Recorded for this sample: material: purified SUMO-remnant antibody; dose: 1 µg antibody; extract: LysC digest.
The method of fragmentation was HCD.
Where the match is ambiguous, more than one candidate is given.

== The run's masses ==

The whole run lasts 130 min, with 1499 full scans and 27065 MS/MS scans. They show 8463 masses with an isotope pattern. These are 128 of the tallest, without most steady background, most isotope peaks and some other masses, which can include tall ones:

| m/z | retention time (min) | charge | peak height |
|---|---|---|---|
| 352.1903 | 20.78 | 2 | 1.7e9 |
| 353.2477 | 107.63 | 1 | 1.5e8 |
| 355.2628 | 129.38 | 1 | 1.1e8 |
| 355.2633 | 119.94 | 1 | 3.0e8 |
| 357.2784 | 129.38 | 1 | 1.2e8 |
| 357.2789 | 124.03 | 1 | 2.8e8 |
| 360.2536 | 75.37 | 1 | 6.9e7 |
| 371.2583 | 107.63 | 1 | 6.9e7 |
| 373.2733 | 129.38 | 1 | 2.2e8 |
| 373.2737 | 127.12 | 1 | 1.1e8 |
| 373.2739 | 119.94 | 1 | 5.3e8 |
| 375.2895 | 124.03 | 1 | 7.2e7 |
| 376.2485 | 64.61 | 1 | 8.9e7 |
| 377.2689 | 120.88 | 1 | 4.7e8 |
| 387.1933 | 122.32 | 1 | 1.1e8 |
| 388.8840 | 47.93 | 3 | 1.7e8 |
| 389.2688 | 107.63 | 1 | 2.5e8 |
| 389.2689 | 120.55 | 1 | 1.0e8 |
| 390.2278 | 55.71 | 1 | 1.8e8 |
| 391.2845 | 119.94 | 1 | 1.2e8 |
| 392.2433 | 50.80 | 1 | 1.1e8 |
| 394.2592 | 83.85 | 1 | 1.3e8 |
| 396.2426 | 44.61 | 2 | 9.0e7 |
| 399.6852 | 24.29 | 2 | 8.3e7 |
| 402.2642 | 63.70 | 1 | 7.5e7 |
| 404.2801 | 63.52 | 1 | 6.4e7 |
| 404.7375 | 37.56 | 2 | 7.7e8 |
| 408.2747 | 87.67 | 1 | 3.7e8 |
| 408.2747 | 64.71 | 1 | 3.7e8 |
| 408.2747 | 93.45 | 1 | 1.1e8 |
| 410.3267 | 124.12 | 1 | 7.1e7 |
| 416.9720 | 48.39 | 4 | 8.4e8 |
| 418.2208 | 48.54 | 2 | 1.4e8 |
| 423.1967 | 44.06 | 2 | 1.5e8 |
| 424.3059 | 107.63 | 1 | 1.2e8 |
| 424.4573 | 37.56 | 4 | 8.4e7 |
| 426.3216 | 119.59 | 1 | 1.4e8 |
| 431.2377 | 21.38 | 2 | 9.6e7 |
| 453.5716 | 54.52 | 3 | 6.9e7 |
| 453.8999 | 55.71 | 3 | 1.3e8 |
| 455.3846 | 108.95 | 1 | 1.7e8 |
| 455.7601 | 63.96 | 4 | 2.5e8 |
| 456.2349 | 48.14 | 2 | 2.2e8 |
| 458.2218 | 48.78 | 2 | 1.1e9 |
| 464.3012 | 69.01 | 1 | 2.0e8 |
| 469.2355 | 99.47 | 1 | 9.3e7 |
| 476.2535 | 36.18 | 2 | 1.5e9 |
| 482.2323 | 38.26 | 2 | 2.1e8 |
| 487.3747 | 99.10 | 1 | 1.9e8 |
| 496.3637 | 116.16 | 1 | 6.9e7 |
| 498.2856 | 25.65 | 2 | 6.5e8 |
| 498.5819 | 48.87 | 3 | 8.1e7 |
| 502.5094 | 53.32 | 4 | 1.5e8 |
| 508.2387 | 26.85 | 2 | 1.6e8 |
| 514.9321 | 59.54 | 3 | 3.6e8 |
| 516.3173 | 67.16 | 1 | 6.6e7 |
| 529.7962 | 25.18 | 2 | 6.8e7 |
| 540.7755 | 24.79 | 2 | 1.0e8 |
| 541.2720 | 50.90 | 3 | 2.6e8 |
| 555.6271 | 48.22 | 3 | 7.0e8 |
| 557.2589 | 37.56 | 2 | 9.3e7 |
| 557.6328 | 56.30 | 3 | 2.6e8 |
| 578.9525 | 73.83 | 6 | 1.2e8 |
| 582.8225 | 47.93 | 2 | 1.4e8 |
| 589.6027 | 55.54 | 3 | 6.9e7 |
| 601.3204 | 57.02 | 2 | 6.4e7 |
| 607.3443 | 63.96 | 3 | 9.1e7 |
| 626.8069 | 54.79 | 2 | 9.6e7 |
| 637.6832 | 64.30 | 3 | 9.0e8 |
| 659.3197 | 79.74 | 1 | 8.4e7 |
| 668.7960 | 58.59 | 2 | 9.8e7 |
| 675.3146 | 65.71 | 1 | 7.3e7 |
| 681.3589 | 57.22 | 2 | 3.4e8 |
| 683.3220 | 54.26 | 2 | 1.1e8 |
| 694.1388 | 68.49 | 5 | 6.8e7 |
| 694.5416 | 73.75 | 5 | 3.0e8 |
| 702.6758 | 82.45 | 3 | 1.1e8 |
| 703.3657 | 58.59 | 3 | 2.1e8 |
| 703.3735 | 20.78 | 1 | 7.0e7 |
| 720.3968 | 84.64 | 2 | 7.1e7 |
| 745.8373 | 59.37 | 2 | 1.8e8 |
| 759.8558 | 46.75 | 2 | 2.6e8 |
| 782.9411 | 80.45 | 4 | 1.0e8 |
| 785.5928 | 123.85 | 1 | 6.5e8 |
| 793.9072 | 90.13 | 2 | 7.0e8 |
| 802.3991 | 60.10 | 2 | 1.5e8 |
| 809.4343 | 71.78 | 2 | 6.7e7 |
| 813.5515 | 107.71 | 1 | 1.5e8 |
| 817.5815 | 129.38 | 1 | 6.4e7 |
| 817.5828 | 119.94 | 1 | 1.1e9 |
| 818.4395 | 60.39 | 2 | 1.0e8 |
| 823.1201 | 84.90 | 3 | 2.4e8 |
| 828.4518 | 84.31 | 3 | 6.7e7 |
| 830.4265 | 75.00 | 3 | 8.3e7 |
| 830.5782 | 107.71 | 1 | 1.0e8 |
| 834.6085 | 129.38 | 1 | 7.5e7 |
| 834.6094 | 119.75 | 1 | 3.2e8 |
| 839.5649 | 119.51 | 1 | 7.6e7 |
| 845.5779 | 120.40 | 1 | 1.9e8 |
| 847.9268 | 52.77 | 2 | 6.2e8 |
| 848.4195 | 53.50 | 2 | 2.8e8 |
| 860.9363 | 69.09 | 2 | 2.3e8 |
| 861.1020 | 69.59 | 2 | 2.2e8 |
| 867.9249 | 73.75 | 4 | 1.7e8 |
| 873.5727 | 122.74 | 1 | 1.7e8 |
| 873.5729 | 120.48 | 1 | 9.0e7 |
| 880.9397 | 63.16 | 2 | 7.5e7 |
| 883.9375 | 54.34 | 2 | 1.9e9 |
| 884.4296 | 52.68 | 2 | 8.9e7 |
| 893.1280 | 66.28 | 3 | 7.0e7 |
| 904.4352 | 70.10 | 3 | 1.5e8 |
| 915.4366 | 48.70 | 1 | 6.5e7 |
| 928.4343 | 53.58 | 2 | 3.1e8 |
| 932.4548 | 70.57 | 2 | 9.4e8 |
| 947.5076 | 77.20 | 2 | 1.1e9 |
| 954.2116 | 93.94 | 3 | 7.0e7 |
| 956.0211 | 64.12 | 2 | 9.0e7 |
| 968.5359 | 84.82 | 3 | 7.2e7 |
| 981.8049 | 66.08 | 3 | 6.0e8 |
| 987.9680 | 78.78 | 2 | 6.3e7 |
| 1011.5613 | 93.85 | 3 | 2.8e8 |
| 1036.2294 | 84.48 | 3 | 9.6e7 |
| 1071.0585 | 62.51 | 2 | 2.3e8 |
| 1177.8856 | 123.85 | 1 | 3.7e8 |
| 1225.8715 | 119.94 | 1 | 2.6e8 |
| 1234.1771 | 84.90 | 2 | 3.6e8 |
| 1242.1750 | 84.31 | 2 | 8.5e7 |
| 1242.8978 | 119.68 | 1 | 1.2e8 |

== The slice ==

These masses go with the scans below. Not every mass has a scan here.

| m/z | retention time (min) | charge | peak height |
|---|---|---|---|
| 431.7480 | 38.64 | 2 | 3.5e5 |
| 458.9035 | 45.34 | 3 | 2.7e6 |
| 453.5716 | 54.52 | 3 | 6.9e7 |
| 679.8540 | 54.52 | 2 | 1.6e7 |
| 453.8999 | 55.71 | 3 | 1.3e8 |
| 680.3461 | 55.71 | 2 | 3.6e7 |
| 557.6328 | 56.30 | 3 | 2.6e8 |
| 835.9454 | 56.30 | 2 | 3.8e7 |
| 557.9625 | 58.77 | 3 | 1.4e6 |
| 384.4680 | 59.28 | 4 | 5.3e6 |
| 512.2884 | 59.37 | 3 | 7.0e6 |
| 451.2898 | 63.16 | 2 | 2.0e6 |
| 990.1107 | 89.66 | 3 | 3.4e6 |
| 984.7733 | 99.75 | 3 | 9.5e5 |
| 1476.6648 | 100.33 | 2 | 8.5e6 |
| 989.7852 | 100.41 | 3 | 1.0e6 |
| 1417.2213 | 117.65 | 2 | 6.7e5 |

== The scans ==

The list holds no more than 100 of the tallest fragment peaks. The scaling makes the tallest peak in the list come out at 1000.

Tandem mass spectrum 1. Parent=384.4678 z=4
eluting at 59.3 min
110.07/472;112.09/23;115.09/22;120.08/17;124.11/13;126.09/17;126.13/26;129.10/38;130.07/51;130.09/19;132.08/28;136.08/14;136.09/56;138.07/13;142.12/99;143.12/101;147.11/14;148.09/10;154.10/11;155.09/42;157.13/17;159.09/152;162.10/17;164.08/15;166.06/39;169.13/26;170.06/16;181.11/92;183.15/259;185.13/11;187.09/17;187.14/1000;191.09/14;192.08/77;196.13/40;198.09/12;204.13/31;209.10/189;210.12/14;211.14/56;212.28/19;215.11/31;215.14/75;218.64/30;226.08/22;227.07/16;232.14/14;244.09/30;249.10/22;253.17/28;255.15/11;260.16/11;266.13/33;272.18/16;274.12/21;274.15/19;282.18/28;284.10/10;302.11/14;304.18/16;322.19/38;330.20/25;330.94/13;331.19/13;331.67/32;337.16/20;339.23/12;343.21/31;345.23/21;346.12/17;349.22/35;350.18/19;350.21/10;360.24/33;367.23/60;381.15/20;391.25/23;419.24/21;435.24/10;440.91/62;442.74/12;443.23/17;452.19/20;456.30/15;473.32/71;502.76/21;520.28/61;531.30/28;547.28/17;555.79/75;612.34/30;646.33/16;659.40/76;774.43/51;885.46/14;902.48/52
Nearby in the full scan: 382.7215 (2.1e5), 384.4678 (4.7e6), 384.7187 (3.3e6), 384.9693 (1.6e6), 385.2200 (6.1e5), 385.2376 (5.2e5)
Top hit: TLPIAHQDWLRGK (prob. 99%)
Fragment ions:
mz,ion
187.14,a2
110.07,imm H
183.15,internal LP-CO
209.10,internal AH
159.09,imm W
181.11,internal AH-CO
659.40,y5
215.14,b2
555.79,y9++
473.32,y4
440.91,y11+++
520.28,y8++
211.14,internal LP
902.48,y7
774.43,y6
129.10,y1-H2O
322.19,internal IAH
360.24,y3
266.13,internal HQ
343.21,y3-NH3
204.13,y2
244.09,internal QD
612.34,y10++
282.18,internal PIA
330.20,y5++
112.09,imm R-NH3
274.12,internal DW-CO
419.24,internal PIAH
337.16,internal AHQ
381.15,internal HQD
452.19,internal AHQD
130.09,y1-NH3
547.28,y9-NH3++
157.13,internal IA-CO
443.23,y7-NH3++
456.30,y4-NH3
147.11,y1
885.46,y7-NH3
302.11,internal DW
331.19,y11++++ isotope
330.94,y11++++
442.74,y7-H2O++
185.13,internal IA

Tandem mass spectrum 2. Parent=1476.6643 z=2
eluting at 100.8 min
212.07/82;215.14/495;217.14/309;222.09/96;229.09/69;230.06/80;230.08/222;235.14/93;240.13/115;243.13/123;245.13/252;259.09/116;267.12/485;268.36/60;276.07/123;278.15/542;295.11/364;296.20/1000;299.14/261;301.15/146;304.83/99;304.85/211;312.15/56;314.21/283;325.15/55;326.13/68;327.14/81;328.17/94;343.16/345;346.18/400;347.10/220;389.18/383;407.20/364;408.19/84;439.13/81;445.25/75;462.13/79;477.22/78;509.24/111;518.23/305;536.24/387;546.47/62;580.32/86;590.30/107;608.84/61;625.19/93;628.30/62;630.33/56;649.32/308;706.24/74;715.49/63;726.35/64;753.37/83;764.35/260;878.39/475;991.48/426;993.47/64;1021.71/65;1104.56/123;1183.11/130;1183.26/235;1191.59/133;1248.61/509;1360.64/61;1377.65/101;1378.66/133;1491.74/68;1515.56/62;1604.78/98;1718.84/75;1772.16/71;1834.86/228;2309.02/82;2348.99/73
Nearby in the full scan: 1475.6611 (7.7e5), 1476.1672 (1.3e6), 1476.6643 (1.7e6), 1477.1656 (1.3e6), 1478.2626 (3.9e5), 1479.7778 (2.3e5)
Top hit: VTIMYYC[Carbamidomethyl]DADNNLEGSLLNDIEEMK with an M+2 precursor (prob. 95%)
Fragment ions:
mz,ion
296.20,b3-H2O
278.15,y2
1248.61,y11
215.14,internal TI
267.12,internal MY-CO
878.39,y7
991.48,y8
346.18,internal TIM
536.24,y4
389.18,y3-H2O
295.11,internal MY
407.20,y3
343.16,internal LND
217.14,internal IM-CO
649.32,y5
518.23,y4-H2O
314.21,b3
299.14,internal YY-CO
764.35,y6
245.13,internal IM
230.08,internal DN
347.10,internal C[Carbamidomethyl]DA
1378.66,y12 isotope
1191.59,y10
1104.56,y9
276.07,internal C[Carbamidomethyl]D
243.13,internal LE
259.09,internal EE
509.24,internal TIMY
590.30,b5-H2O
1377.65,y12
1604.78,y14
328.17,internal TIM-H2O
408.19,internal IMY
753.37,b6-H2O
439.13,internal YC[Carbamidomethyl]D
327.14,internal YY
462.13,internal C[Carbamidomethyl]DAD
445.25,b4
1718.84,y15
229.09,internal NN
1360.64,y12-NH3

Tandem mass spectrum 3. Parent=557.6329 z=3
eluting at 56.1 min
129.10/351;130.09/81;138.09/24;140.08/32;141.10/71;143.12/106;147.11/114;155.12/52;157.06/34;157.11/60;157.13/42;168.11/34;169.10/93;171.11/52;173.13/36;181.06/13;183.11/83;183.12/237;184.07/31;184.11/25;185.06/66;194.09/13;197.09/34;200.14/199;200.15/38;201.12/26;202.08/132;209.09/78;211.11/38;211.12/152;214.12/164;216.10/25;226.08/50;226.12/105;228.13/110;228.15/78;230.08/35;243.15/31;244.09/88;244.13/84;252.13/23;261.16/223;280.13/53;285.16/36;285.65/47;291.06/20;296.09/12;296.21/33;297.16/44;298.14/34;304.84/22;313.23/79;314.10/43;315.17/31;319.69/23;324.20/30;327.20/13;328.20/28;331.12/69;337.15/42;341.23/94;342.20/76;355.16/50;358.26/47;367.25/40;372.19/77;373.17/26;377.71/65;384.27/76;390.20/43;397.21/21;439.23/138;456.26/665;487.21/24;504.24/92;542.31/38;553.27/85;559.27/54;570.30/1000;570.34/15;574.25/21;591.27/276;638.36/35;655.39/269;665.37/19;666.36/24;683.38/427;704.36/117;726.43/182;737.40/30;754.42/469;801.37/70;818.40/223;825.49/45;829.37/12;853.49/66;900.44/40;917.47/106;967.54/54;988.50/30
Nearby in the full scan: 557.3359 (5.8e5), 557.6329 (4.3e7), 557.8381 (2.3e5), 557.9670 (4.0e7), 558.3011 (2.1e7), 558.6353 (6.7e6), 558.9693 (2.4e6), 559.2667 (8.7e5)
Top hit: RAIDNLAVNLSNENK (prob. 99%)
Fragment ions:
mz,ion
570.30,b5
456.26,b4
754.42,b7
683.38,b6
129.10,y1-H2O
591.27,y5
655.39,a6
261.16,y2
818.40,y7
200.14,internal NL-CO
726.43,a7
214.12,internal VN
211.12,b2-NH3
439.23,b4-NH3
202.08,internal SN
704.36,y6
147.11,y1
228.13,internal NL
143.12,internal AV-CO
917.47,y8
341.23,b3
504.24,y4
244.09,internal NE
553.27,b5-NH3
244.13,y2-NH3
183.11,internal LS-H2O
130.09,y1-NH3
313.23,a3
228.15,b2
372.19,y3-H2O
342.20,b6++
801.37,y7-NH3
331.12,internal SNE
853.49,b8
377.71,b7++
967.54,b9
171.11,internal AV
226.08,internal NE-H2O
285.65,b5++
825.49,a8
297.16,internal NLS-H2O
390.20,y3
900.44,y8-NH3
200.15,a2
542.31,a5
173.13,internal LS-CO
285.16,internal AVN
230.08,internal DN
243.15,y2-H2O
184.07,internal SN-H2O
315.17,internal NLS
324.20,b3-NH3
737.40,b7-NH3
988.50,y9
201.12,internal LS
373.17,y3-NH3
216.10,internal NE-CO
666.36,b6-NH3
487.21,y4-NH3
574.25,y5-NH3
665.37,b6-H2O
327.20,internal VNL

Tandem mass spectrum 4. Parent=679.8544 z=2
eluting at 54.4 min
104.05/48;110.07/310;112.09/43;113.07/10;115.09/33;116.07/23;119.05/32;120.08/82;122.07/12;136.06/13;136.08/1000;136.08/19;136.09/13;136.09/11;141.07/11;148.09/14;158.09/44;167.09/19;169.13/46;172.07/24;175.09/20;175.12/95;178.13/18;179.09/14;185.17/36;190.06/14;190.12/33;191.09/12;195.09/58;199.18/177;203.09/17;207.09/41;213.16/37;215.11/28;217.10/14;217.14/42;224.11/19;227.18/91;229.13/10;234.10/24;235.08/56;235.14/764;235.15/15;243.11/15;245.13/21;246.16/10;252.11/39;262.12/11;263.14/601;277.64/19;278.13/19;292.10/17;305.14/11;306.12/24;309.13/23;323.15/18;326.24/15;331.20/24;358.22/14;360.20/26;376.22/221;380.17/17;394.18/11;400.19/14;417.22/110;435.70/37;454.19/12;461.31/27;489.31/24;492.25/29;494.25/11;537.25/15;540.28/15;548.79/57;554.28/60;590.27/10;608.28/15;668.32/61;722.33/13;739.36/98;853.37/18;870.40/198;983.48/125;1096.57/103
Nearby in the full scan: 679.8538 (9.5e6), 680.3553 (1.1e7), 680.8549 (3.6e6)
Top hit: YVLIMANHGGGAR (prob. 99%)
Fragment ions:
mz,ion
136.08,imm Y
235.14,a2
263.14,b2
110.07,imm H
376.22,b3
870.40,y9
199.18,internal LI-CO
983.48,y10
417.22,y5
1096.57,y11
739.36,y8
175.12,y1
227.18,internal LI
668.32,y7
554.28,y6
195.09,internal HG
548.79,y11++
104.05,imm M
158.09,y1-NH3
112.09,imm R-NH3
217.14,internal IM-CO
252.11,internal NH
213.16,internal VL
435.70,y9++
185.17,internal VL-CO
492.25,y10++
461.31,a4
360.20,y4
172.07,internal GGG
489.31,b4
309.13,internal NHG
245.13,internal IM
175.09,internal MA-CO
167.09,internal HG-CO
277.64,y6++
224.11,internal NH-CO
853.37,y9-NH3
323.15,internal ANH
380.17,internal ANHG
203.09,internal MA
537.25,y6-NH3
243.11,internal GGGA
540.28,y11-NH3++
326.24,internal VLI
400.19,y5-NH3
358.22,b3-H2O
722.33,y8-NH3
454.19,internal MANH
229.13,y2-NH3
246.16,y2

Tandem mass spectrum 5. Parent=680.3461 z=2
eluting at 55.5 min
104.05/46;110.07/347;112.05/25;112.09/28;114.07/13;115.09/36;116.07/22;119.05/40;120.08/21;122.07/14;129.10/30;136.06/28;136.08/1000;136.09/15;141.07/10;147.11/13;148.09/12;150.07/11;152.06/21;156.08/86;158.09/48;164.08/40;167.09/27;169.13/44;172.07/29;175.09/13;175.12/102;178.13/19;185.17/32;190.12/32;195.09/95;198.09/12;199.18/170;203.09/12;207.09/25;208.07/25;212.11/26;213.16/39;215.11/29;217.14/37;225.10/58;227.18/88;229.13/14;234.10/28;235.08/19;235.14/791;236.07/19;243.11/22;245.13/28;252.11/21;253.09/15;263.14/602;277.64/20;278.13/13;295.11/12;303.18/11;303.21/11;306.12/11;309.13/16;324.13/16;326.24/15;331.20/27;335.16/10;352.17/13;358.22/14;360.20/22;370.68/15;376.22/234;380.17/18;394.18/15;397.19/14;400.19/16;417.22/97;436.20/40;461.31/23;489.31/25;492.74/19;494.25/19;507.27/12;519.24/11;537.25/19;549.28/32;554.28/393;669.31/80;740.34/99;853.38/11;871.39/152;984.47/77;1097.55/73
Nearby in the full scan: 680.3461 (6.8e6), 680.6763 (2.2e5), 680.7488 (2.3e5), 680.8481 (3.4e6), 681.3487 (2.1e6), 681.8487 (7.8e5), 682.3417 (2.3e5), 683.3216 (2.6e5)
Against scan 4, this peptide measures about 0.98 Da heavier. The peaks in common include scan 4's b2, b3, b4, y1, y4, y5, y6 and y6++. Shifted by that mass, divided by the ion's charge: that scan's y7 to 669.31, y8 to 740.34, y9 to 871.39, y9++ to 436.20, y10 to 984.47.
Top hit: YVLIMAN[Deamidated]HGGGAR (prob. 99%)
Fragment ions:
mz,ion
136.08,imm Y
235.14,a2
263.14,b2
554.28,y6
110.07,imm H
376.22,b3
199.18,internal LI-CO
871.39,y9
175.12,y1
740.34,y8
417.22,y5
195.09,internal HG
227.18,internal LI
669.31,y7
984.47,y10
1097.55,y11
225.10,internal N[Deamidated]H-CO
158.09,y1-NH3
104.05,imm M
436.20,y9++
213.16,internal VL
217.14,internal IM-CO
185.17,internal VL-CO
549.28,y11++
172.07,internal GGG
245.13,internal IM
112.09,imm R-NH3
167.09,internal HG-CO
489.31,b4
461.31,a4
360.20,y4
243.11,internal GGGA
252.11,internal HGG
277.64,y6++
537.25,y6-NH3
492.74,y10++
309.13,internal HGGG
324.13,internal AN[Deamidated]H
400.19,y5-NH3
370.68,y8++
253.09,internal N[Deamidated]H
326.24,internal VLI
229.13,y2-NH3
358.22,b3-H2O
175.09,internal MA-CO
203.09,internal MA
303.18,y3
335.16,y7++

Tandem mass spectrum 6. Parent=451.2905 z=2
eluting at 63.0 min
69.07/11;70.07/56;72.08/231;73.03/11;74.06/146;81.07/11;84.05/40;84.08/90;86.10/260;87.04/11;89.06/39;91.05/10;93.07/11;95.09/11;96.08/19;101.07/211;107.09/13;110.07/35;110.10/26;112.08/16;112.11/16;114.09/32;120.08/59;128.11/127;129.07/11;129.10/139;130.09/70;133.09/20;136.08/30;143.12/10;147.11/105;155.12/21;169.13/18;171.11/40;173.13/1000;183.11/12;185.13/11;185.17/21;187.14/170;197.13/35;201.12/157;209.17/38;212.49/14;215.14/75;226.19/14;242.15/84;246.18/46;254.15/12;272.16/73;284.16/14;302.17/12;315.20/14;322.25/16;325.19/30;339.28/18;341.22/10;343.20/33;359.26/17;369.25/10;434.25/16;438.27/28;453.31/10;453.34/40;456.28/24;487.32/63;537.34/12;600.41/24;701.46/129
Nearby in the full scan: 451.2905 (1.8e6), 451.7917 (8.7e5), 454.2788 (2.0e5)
Top hit: LSTLQLVK (prob. 99%)
Fragment ions:
mz,ion
173.13,a2
86.10,imm L/I
72.08,imm V
101.07,imm Q
187.14,internal TL-CO
201.12,b2
74.06,imm T
129.10,y1-H2O
701.46,y6
147.11,y1
84.08,imm K-NH3
242.15,internal LQ
215.14,internal TL
130.09,y1-NH3
487.32,y4
246.18,y2
84.05,imm Q-NH3
197.13,internal TL-H2O
343.20,internal TLQ
325.19,internal TLQ-H2O
456.28,internal TLQL
600.41,y5
359.26,y3
284.16,b3-H2O
183.11,b2-H2O
302.17,b3
341.22,internal QLV

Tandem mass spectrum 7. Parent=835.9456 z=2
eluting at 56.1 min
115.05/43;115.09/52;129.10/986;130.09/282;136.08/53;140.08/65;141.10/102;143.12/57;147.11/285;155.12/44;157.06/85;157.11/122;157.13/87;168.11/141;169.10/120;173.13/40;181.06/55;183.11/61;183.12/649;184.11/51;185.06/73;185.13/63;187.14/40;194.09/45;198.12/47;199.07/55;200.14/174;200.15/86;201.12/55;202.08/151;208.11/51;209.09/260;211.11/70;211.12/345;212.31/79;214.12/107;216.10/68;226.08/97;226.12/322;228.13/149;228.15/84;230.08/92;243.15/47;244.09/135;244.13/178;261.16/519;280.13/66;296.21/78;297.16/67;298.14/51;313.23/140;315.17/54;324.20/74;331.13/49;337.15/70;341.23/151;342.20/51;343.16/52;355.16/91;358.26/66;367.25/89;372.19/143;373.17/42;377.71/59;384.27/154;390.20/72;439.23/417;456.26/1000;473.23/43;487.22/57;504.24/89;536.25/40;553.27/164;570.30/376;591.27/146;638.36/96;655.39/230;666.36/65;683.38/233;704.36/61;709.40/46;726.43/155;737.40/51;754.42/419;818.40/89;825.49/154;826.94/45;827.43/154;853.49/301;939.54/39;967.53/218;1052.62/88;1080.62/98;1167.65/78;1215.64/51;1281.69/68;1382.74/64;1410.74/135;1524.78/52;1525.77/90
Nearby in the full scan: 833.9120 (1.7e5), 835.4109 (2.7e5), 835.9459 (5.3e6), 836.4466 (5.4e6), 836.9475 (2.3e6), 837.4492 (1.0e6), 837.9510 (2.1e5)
The same neutral mass as scan 3, in a different charge state and at about the same time. Recurring here: scan 3's b9, y1, y2, y3, y4, y5, y6 and y7.
Top hit: RAIDNLAVNLSNENK (prob. 99%)
Fragment ions:
mz,ion
456.26,b4
129.10,y1-H2O
261.16,y2
754.42,b7
439.23,b4-NH3
570.30,b5
211.12,b2-NH3
853.49,b8
147.11,y1
130.09,y1-NH3
683.38,b6
655.39,a6
967.53,b9
244.13,y2-NH3
200.14,internal NL-CO
553.27,b5-NH3
726.43,a7
827.43,p-NH3++
825.49,a8
341.23,b3
202.08,internal SN
228.13,internal NL
591.27,y5
372.19,y3-H2O
313.23,a3
1410.74,b13
244.09,internal NE
214.12,internal VN
1080.62,b10
226.08,internal NE-H2O
230.08,internal DN
504.24,y4
818.40,y7
1052.62,a10
157.13,internal AI-CO
200.15,a2
228.15,b2
1167.65,b11
324.20,b3-NH3
390.20,y3
1281.69,b12
216.10,internal NE-CO
297.16,internal NLS-H2O
666.36,b6-NH3
1382.74,a13
185.13,internal AI
704.36,y6
183.11,internal LS-H2O
377.71,b7++
487.22,y4-NH3
201.12,internal LS
315.17,internal NLS
343.16,internal IDN
1524.78,b14
1215.64,y11
737.40,b7-NH3
331.13,internal SNE
243.15,y2-H2O
826.94,p-H2O++
373.17,y3-NH3
173.13,internal LS-CO
939.54,a9

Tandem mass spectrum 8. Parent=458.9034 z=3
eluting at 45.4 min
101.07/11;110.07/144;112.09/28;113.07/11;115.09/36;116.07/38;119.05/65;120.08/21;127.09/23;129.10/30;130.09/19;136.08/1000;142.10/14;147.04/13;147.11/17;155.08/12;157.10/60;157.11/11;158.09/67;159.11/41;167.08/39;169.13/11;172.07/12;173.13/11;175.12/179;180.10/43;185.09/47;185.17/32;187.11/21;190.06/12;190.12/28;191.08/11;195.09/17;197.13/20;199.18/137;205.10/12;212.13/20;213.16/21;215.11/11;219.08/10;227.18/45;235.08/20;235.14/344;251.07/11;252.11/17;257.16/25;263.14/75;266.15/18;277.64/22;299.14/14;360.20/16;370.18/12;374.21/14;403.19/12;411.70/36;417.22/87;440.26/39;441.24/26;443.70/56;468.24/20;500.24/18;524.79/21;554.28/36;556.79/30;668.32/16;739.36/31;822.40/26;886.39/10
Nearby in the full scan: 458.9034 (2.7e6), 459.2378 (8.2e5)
Compared with scan 4, the neutral mass is about 15.99 Da heavier. Recurring here: scan 4's b2, y1, y4, y5, y6, y6++, y7 and y8. Moved by the same mass, divided by the ion's charge: that scan's y9 to 886.39, y9++ to 443.70, y10++ to 500.24, y11++ to 556.79.
Top hit: YVLIM[Oxidation]ANHGGGAR (prob. 99%)
Fragment ions:
mz,ion
136.08,imm Y
235.14,a2
175.12,y1
110.07,imm H
199.18,internal LI-CO
417.22,y5
263.14,b2
158.09,y1-NH3
443.70,y9++
227.18,internal LI
411.70,y9-CH4SO++
554.28,y6
185.17,internal VL-CO
739.36,y8
556.79,y11++
112.09,imm R-NH3
822.40,y9-CH4SO
277.64,y6++
524.79,y11-CH4SO++
213.16,internal VL
468.24,y10-CH4SO++
500.24,y10++
195.09,internal HG
252.11,internal NH
668.32,y7
360.20,y4
374.21,internal LIM[Oxidation]
172.07,internal GGG
370.18,y8++
157.11,y1-H2O
191.08,internal M[Oxidation]A-CO
219.08,internal M[Oxidation]A
886.39,y9

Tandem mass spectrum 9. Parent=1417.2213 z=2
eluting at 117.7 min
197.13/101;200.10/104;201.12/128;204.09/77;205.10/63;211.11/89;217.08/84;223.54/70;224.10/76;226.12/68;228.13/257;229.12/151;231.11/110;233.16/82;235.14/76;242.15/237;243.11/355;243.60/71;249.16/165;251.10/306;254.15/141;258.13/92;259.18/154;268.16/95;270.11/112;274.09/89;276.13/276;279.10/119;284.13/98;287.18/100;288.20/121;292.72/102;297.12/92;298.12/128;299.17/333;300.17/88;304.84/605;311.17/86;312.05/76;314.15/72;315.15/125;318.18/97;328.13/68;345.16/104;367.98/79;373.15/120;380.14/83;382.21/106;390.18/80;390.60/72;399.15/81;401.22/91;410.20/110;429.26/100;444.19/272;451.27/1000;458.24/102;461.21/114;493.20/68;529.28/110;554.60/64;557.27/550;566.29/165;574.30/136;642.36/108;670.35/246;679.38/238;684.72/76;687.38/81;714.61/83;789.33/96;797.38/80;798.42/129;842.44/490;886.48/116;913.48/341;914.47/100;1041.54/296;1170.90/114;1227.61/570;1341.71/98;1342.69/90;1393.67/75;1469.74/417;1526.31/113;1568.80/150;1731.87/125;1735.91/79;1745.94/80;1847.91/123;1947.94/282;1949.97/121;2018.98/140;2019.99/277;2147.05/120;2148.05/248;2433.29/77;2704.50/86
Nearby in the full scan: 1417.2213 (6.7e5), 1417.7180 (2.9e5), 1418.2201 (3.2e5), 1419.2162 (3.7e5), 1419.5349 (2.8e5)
Top hit: ALNAGFIQATDYVEIWQAYLDYLR (prob. 99%)
Fragment ions:
mz,ion
451.27,y3
1227.61,y9
557.27,b6-NH3
842.44,y6
1469.74,y11
243.11,internal NAG
913.48,y7
299.17,b3
1041.54,y8
1947.94,y15
2019.99,y16 isotope
276.13,internal AGF
2148.05,y17 isotope
670.35,b7-NH3
679.38,y5
566.29,y4
1568.80,y12
2018.98,y16
574.30,b6
798.42,b8-NH3
1731.87,y13
288.20,y2
2147.05,y17
886.48,b9
410.20,b5-NH3
318.18,internal GFI
380.14,internal TDY
687.38,b7
390.18,internal NAGF

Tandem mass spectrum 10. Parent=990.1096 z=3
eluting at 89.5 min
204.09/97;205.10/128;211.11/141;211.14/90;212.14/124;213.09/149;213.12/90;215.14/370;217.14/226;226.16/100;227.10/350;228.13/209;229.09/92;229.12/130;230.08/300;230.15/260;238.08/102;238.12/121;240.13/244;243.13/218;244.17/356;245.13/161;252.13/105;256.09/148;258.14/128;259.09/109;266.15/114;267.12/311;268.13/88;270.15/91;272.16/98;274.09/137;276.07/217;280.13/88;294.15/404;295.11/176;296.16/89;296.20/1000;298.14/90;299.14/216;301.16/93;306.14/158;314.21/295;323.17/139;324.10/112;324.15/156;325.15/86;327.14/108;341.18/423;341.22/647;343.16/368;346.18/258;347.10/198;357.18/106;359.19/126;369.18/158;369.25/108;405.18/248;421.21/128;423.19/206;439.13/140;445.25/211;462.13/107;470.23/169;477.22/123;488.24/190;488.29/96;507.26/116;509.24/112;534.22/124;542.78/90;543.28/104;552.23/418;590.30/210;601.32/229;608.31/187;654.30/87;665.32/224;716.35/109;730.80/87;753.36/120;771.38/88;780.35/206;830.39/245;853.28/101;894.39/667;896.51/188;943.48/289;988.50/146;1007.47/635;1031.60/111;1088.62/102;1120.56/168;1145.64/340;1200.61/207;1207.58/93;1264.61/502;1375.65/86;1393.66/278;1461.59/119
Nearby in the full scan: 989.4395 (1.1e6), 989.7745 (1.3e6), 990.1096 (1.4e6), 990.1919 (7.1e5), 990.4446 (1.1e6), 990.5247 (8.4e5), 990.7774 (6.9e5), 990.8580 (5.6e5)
Top hit: VTIMYYC[Carbamidomethyl]DADNNLEGSLLNDIEEM[Oxidation]K with an M+2 precursor (prob. 95%)
Fragment ions:
mz,ion
296.20,b3-H2O
894.39,y7
341.22,internal LLN
1007.47,y8
1264.61,y11
552.23,y4
294.15,y2
343.16,internal LND
314.21,b3
943.48,y8-CH4SO
1393.66,y12
230.15,y2-CH4SO
346.18,internal TIM
405.18,y3-H2O
830.39,y7-CH4SO
240.13,internal GSL-H2O
601.32,y5-CH4SO
665.32,y5
445.25,b4
590.30,b5-H2O
1200.61,y11-CH4SO
423.19,y3
780.35,y6
347.10,internal C[Carbamidomethyl]DA
488.24,y4-CH4SO
608.31,b5
1120.56,y9
324.15,y5-H2O++
439.13,internal YC[Carbamidomethyl]D
258.14,internal GSL
359.19,y3-CH4SO
534.22,y4-H2O
753.36,b6-H2O
509.24,internal TIMY
716.35,y6-CH4SO
462.13,internal C[Carbamidomethyl]DAD
357.18,internal NLE
1207.58,y10
771.38,b6
1375.65,y12-H2O

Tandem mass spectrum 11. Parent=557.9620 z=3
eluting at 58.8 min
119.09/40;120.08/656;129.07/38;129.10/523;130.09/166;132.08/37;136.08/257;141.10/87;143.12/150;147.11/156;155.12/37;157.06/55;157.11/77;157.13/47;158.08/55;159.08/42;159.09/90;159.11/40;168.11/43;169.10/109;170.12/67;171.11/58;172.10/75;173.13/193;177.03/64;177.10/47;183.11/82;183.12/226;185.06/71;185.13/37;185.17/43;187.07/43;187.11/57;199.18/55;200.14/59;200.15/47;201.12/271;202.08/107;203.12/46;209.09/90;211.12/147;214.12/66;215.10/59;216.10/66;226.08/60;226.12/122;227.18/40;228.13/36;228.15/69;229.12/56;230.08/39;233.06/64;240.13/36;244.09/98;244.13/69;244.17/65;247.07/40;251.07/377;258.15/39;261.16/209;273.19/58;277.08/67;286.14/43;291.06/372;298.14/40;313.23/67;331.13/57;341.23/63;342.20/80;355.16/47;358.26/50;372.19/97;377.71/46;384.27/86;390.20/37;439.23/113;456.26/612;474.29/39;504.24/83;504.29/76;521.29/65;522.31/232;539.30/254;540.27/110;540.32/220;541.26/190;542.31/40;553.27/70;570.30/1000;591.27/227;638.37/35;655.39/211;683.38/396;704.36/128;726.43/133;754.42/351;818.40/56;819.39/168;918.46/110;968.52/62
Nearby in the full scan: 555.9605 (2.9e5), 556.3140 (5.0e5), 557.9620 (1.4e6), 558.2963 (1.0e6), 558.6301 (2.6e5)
Compared with scan 3, the neutral mass is about 0.99 Da heavier. The peaks in common include that scan's b7, b7++, y1, y2, y3, y4, y5 and y6. Shifted by that mass: scan 3's b9 to 968.52, y7 to 819.39, y8 to 918.46.
Top hit: RAIDNLAVN[Deamidated]LSNENK (prob. 99%)
Fragment ions:
mz,ion
570.30,b5
456.26,b4
129.10,y1-H2O
683.38,b6
754.42,b7
591.27,y5
655.39,a6
261.16,y2
819.39,y7
130.09,y1-NH3
147.11,y1
211.12,b2-NH3
726.43,a7
704.36,y6
439.23,b4-NH3
918.46,y8
372.19,y3-H2O
504.24,y4
342.20,b6++
553.27,b5-NH3
244.13,y2-NH3
228.15,b2
313.23,a3
341.23,b3
968.52,b9
331.13,internal SNE
200.15,a2
377.71,b7++
286.14,internal AVN[Deamidated]
542.31,a5
390.20,y3

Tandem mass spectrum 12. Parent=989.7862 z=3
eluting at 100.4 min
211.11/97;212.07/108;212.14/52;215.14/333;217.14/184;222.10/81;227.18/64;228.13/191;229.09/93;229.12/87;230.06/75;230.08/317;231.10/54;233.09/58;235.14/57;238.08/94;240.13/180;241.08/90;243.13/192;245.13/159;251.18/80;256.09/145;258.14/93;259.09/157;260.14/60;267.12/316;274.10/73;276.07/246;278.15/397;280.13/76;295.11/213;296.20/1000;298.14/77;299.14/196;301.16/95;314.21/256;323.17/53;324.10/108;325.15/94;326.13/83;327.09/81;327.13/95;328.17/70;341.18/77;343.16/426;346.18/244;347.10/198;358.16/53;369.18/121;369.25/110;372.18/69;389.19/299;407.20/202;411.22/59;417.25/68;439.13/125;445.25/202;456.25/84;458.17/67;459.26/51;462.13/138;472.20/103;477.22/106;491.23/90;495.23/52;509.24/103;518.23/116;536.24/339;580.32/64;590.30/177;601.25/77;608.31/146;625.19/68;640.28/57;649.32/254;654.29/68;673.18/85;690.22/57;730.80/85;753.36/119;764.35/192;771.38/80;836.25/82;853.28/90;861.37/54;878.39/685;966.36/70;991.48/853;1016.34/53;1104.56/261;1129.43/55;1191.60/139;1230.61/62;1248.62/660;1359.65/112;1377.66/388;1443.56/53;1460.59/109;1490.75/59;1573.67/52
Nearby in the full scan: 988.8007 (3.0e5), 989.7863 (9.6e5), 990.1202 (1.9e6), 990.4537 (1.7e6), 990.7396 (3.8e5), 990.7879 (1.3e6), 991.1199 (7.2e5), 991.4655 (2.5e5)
Top hit: VTIM[Oxidation]YYC[Carbamidomethyl]DADNNLEGSLLNDIEEMK with an M+1 precursor (prob. 80%) / anything else (prob. 20%)
Fragment ions:
mz,ion
296.20,b3-H2O
991.48,y8
878.39,y7
1248.62,y11
343.16,internal LND
278.15,y2
1377.66,y12
536.24,y4
215.14,internal TI
230.08,internal DN
389.19,y3-H2O
1104.56,y9
314.21,b3
649.32,y5
276.07,internal C[Carbamidomethyl]D
407.20,y3
347.10,internal C[Carbamidomethyl]DA
299.14,internal YY-CO
243.13,internal LE
764.35,y6
228.13,internal NL
240.13,internal GSL-H2O
259.09,internal EE
256.09,internal EGS-H2O
1191.60,y10
462.13,internal C[Carbamidomethyl]DAD
439.13,internal YC[Carbamidomethyl]D
518.23,y4-H2O
1359.65,y12-H2O
324.10,internal YC[Carbamidomethyl]
472.20,internal NDIE
327.13,internal YY
258.14,internal GSL
229.09,internal NN
241.08,internal EE-H2O
229.12,internal DI
456.25,internal LLND
274.10,internal EGS
372.18,internal IEE
227.18,internal LL
1230.61,y11-H2O
260.14,y2-H2O
1490.75,y13
231.10,internal EE-CO
861.37,y7-NH3
358.16,internal DIE

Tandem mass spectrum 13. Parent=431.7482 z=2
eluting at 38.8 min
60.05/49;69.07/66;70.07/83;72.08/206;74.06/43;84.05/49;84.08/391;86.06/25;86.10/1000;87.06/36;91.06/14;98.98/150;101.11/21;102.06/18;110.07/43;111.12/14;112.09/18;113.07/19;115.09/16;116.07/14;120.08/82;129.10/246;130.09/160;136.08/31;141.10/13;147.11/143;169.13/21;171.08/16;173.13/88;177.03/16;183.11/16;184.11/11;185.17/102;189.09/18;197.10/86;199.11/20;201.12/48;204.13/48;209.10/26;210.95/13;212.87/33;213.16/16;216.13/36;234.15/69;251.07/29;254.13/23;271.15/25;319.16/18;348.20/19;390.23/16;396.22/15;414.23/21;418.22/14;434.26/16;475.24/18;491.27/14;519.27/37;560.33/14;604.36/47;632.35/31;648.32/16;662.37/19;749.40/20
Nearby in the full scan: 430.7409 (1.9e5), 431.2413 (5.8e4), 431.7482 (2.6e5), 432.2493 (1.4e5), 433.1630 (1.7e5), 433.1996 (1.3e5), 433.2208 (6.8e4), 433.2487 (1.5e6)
Top hit: SILDSISK (prob. 30%) / LSTVEVSK (prob. 25%) / ISDISTVK (prob. 5%) / anything else (prob. 40%)
The fragments do not clearly separate these candidates.
Fragment ions (top candidate):
mz,ion
86.10,imm L/I
84.08,imm K-NH3
129.10,y1-H2O
130.09,y1-NH3
147.11,y1
173.13,a2
234.15,y2
60.05,a1
201.12,b2
216.13,y2-H2O
101.11,imm K
662.37,y6
434.26,y4
183.11,b2-H2O

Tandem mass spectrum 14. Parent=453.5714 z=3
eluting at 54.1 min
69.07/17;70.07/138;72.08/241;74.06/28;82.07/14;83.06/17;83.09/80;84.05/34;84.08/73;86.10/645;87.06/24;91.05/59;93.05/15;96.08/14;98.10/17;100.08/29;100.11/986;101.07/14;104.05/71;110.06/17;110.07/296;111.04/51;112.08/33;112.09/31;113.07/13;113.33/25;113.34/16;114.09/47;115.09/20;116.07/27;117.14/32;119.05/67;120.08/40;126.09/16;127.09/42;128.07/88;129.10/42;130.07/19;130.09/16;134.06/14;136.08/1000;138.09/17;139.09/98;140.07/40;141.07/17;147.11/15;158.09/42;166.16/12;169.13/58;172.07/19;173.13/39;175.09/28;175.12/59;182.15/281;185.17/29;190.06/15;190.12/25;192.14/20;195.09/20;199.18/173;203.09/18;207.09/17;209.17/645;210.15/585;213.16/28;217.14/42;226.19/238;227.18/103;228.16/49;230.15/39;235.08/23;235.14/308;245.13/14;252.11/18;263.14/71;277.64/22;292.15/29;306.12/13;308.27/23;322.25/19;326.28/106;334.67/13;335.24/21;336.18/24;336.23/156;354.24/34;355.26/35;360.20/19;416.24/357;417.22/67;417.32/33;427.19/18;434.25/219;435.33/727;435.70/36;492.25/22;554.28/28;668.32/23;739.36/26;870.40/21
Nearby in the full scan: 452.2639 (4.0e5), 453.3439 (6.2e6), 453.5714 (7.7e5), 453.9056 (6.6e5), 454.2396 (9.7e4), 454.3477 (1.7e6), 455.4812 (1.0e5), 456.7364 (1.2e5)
Same neutral mass as scan 4, at another charge and at about the same time. Shared peaks include that scan's y5, y6, y6++, y7, y8, y9, y9++ and y10++.
Top hit: YVLIMANHGGGAR (prob. 99%)
Fragment ions:
mz,ion
136.08,imm Y
86.10,imm L/I
235.14,a2
110.07,imm H
72.08,imm V
104.05,imm M
263.14,b2
417.22,y5
175.12,y1
158.09,y1-NH3
435.70,y9++
112.09,imm R-NH3
554.28,y6
739.36,y8
87.06,imm N
668.32,y7
277.64,y6++
492.25,y10++
870.40,y9
172.07,internal GGG
360.20,y4
252.11,internal HGG
427.19,y9-NH3++
245.13,b2-H2O
334.67,y7++

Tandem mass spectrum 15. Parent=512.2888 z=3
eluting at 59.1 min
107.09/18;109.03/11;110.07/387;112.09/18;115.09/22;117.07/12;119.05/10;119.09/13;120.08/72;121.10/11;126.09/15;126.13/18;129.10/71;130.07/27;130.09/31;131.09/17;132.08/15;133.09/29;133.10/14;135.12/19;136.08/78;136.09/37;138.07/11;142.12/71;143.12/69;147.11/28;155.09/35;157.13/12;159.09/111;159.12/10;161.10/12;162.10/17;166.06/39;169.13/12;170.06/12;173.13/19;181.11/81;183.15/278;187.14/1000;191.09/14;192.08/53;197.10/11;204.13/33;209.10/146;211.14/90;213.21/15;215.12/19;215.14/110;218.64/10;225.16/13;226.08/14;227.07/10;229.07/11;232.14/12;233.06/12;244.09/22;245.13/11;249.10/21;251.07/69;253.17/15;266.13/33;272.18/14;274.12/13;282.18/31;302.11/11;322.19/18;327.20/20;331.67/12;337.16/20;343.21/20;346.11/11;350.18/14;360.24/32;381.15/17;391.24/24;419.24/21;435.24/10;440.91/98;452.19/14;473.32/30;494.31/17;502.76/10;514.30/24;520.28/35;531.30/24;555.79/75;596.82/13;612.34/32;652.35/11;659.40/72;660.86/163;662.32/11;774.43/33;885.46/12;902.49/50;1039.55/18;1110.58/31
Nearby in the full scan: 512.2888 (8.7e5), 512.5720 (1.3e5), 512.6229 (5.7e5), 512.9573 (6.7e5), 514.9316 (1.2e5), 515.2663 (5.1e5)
Same neutral mass as scan 1, at another charge and at about the same time. Shared peaks include scan 1's y4, y5, y6, y7, y8++, y9++, y10++ and y11+++.
Top hit: TLPIAHQDWLRGK (prob. 99%)
Fragment ions:
mz,ion
187.14,a2
110.07,imm H
183.15,internal LP-CO
660.86,y11++
209.10,internal AH
159.09,imm W
215.14,b2
440.91,y11+++
211.14,internal LP
181.11,internal AH-CO
555.79,y9++
659.40,y5
129.10,y1-H2O
902.49,y7
520.28,y8++
204.13,y2
266.13,internal HQ
774.43,y6
360.24,y3
612.34,y10++
130.09,y1-NH3
1110.58,y9
282.18,internal PIA
473.32,y4
147.11,y1
244.09,internal QD
419.24,internal PIAH
343.21,y3-NH3
337.16,internal AHQ
322.19,internal IAH
112.09,imm R-NH3
1039.55,y8
381.15,internal HQD
452.19,internal AHQD
274.12,internal DW-CO
885.46,y7-NH3
302.11,internal DW
652.35,y11-NH3++
662.32,internal PIAHQD

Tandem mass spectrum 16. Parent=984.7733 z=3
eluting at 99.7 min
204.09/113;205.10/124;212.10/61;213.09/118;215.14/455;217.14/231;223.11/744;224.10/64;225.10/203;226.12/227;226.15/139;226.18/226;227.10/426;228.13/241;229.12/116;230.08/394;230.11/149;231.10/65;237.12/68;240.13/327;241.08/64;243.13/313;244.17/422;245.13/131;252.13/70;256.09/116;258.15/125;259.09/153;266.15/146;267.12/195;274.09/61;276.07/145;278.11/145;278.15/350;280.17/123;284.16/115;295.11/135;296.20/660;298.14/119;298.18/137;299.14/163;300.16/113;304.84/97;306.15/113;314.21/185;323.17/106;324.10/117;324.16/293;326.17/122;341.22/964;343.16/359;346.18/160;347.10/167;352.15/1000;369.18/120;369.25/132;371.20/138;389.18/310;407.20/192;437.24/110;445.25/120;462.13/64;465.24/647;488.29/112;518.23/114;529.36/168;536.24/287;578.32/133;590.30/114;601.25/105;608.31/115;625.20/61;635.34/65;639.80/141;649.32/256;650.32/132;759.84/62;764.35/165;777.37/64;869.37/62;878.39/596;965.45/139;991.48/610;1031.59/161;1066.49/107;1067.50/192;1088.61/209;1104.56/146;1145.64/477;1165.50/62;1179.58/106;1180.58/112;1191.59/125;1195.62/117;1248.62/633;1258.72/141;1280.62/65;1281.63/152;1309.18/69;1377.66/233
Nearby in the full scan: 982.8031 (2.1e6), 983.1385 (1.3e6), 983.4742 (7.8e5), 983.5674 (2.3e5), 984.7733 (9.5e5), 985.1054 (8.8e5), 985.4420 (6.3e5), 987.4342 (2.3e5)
Top hit: VTIMYYC[Carbamidomethyl]DADNN[Deamidated]LEGSLLNDIEEMK with an M+1 precursor (prob. 45%) / VTIMYYC[Carbamidomethyl]DADN[Deamidated]NLEGSLLNDIEEMK with an M+1 precursor (prob. 45%)
Fragment ions (top candidate):
mz,ion
341.22,internal LLN
296.20,b3-H2O
1248.62,y11
991.48,y8
878.39,y7
343.16,internal NN[Deamidated]L
278.15,y2
240.13,internal GSL-H2O
389.18,y3-H2O
536.24,y4
649.32,y5
1377.66,y12
407.20,y3
314.21,b3
347.10,internal C[Carbamidomethyl]DA
764.35,y6
346.18,internal TIM
1104.56,y9
258.15,internal GSL
1191.59,y10
445.25,b4
608.31,b5
590.30,b5-H2O
518.23,y4-H2O
300.16,internal LEG
462.13,internal C[Carbamidomethyl]DAD

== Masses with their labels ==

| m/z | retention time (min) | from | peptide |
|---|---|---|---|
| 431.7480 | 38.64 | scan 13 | SILDSISK (only a guess) |
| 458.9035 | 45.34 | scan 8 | YVLIM[Oxidation]ANHGGGAR |
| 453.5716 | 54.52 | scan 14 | YVLIMANHGGGAR |
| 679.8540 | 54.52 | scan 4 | YVLIMANHGGGAR |
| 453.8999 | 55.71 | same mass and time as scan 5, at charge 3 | YVLIMAN[Deamidated]HGGGAR |
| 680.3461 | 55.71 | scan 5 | YVLIMAN[Deamidated]HGGGAR |
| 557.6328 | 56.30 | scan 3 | RAIDNLAVNLSNENK |
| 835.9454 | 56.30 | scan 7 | RAIDNLAVNLSNENK |
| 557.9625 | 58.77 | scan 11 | RAIDNLAVN[Deamidated]LSNENK |
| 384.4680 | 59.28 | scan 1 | TLPIAHQDWLRGK |
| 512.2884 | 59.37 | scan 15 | TLPIAHQDWLRGK |
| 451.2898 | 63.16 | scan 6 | LSTLQLVK |
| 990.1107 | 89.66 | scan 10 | VTIMYYC[Carbamidomethyl]DADNNLEGSLLNDIEEM[Oxidation]K with an M+2 precursor |
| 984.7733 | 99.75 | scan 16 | VTIMYYC[Carbamidomethyl]DADNN[Deamidated]LEGSLLNDIEEMK with an M+1 precursor (uncertain) |
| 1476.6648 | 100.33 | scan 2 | VTIMYYC[Carbamidomethyl]DADNNLEGSLLNDIEEMK with an M+2 precursor |
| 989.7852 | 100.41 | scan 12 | VTIM[Oxidation]YYC[Carbamidomethyl]DADNNLEGSLLNDIEEMK with an M+1 precursor (uncertain) |
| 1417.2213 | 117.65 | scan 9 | ALNAGFIQATDYVEIWQAYLDYLR |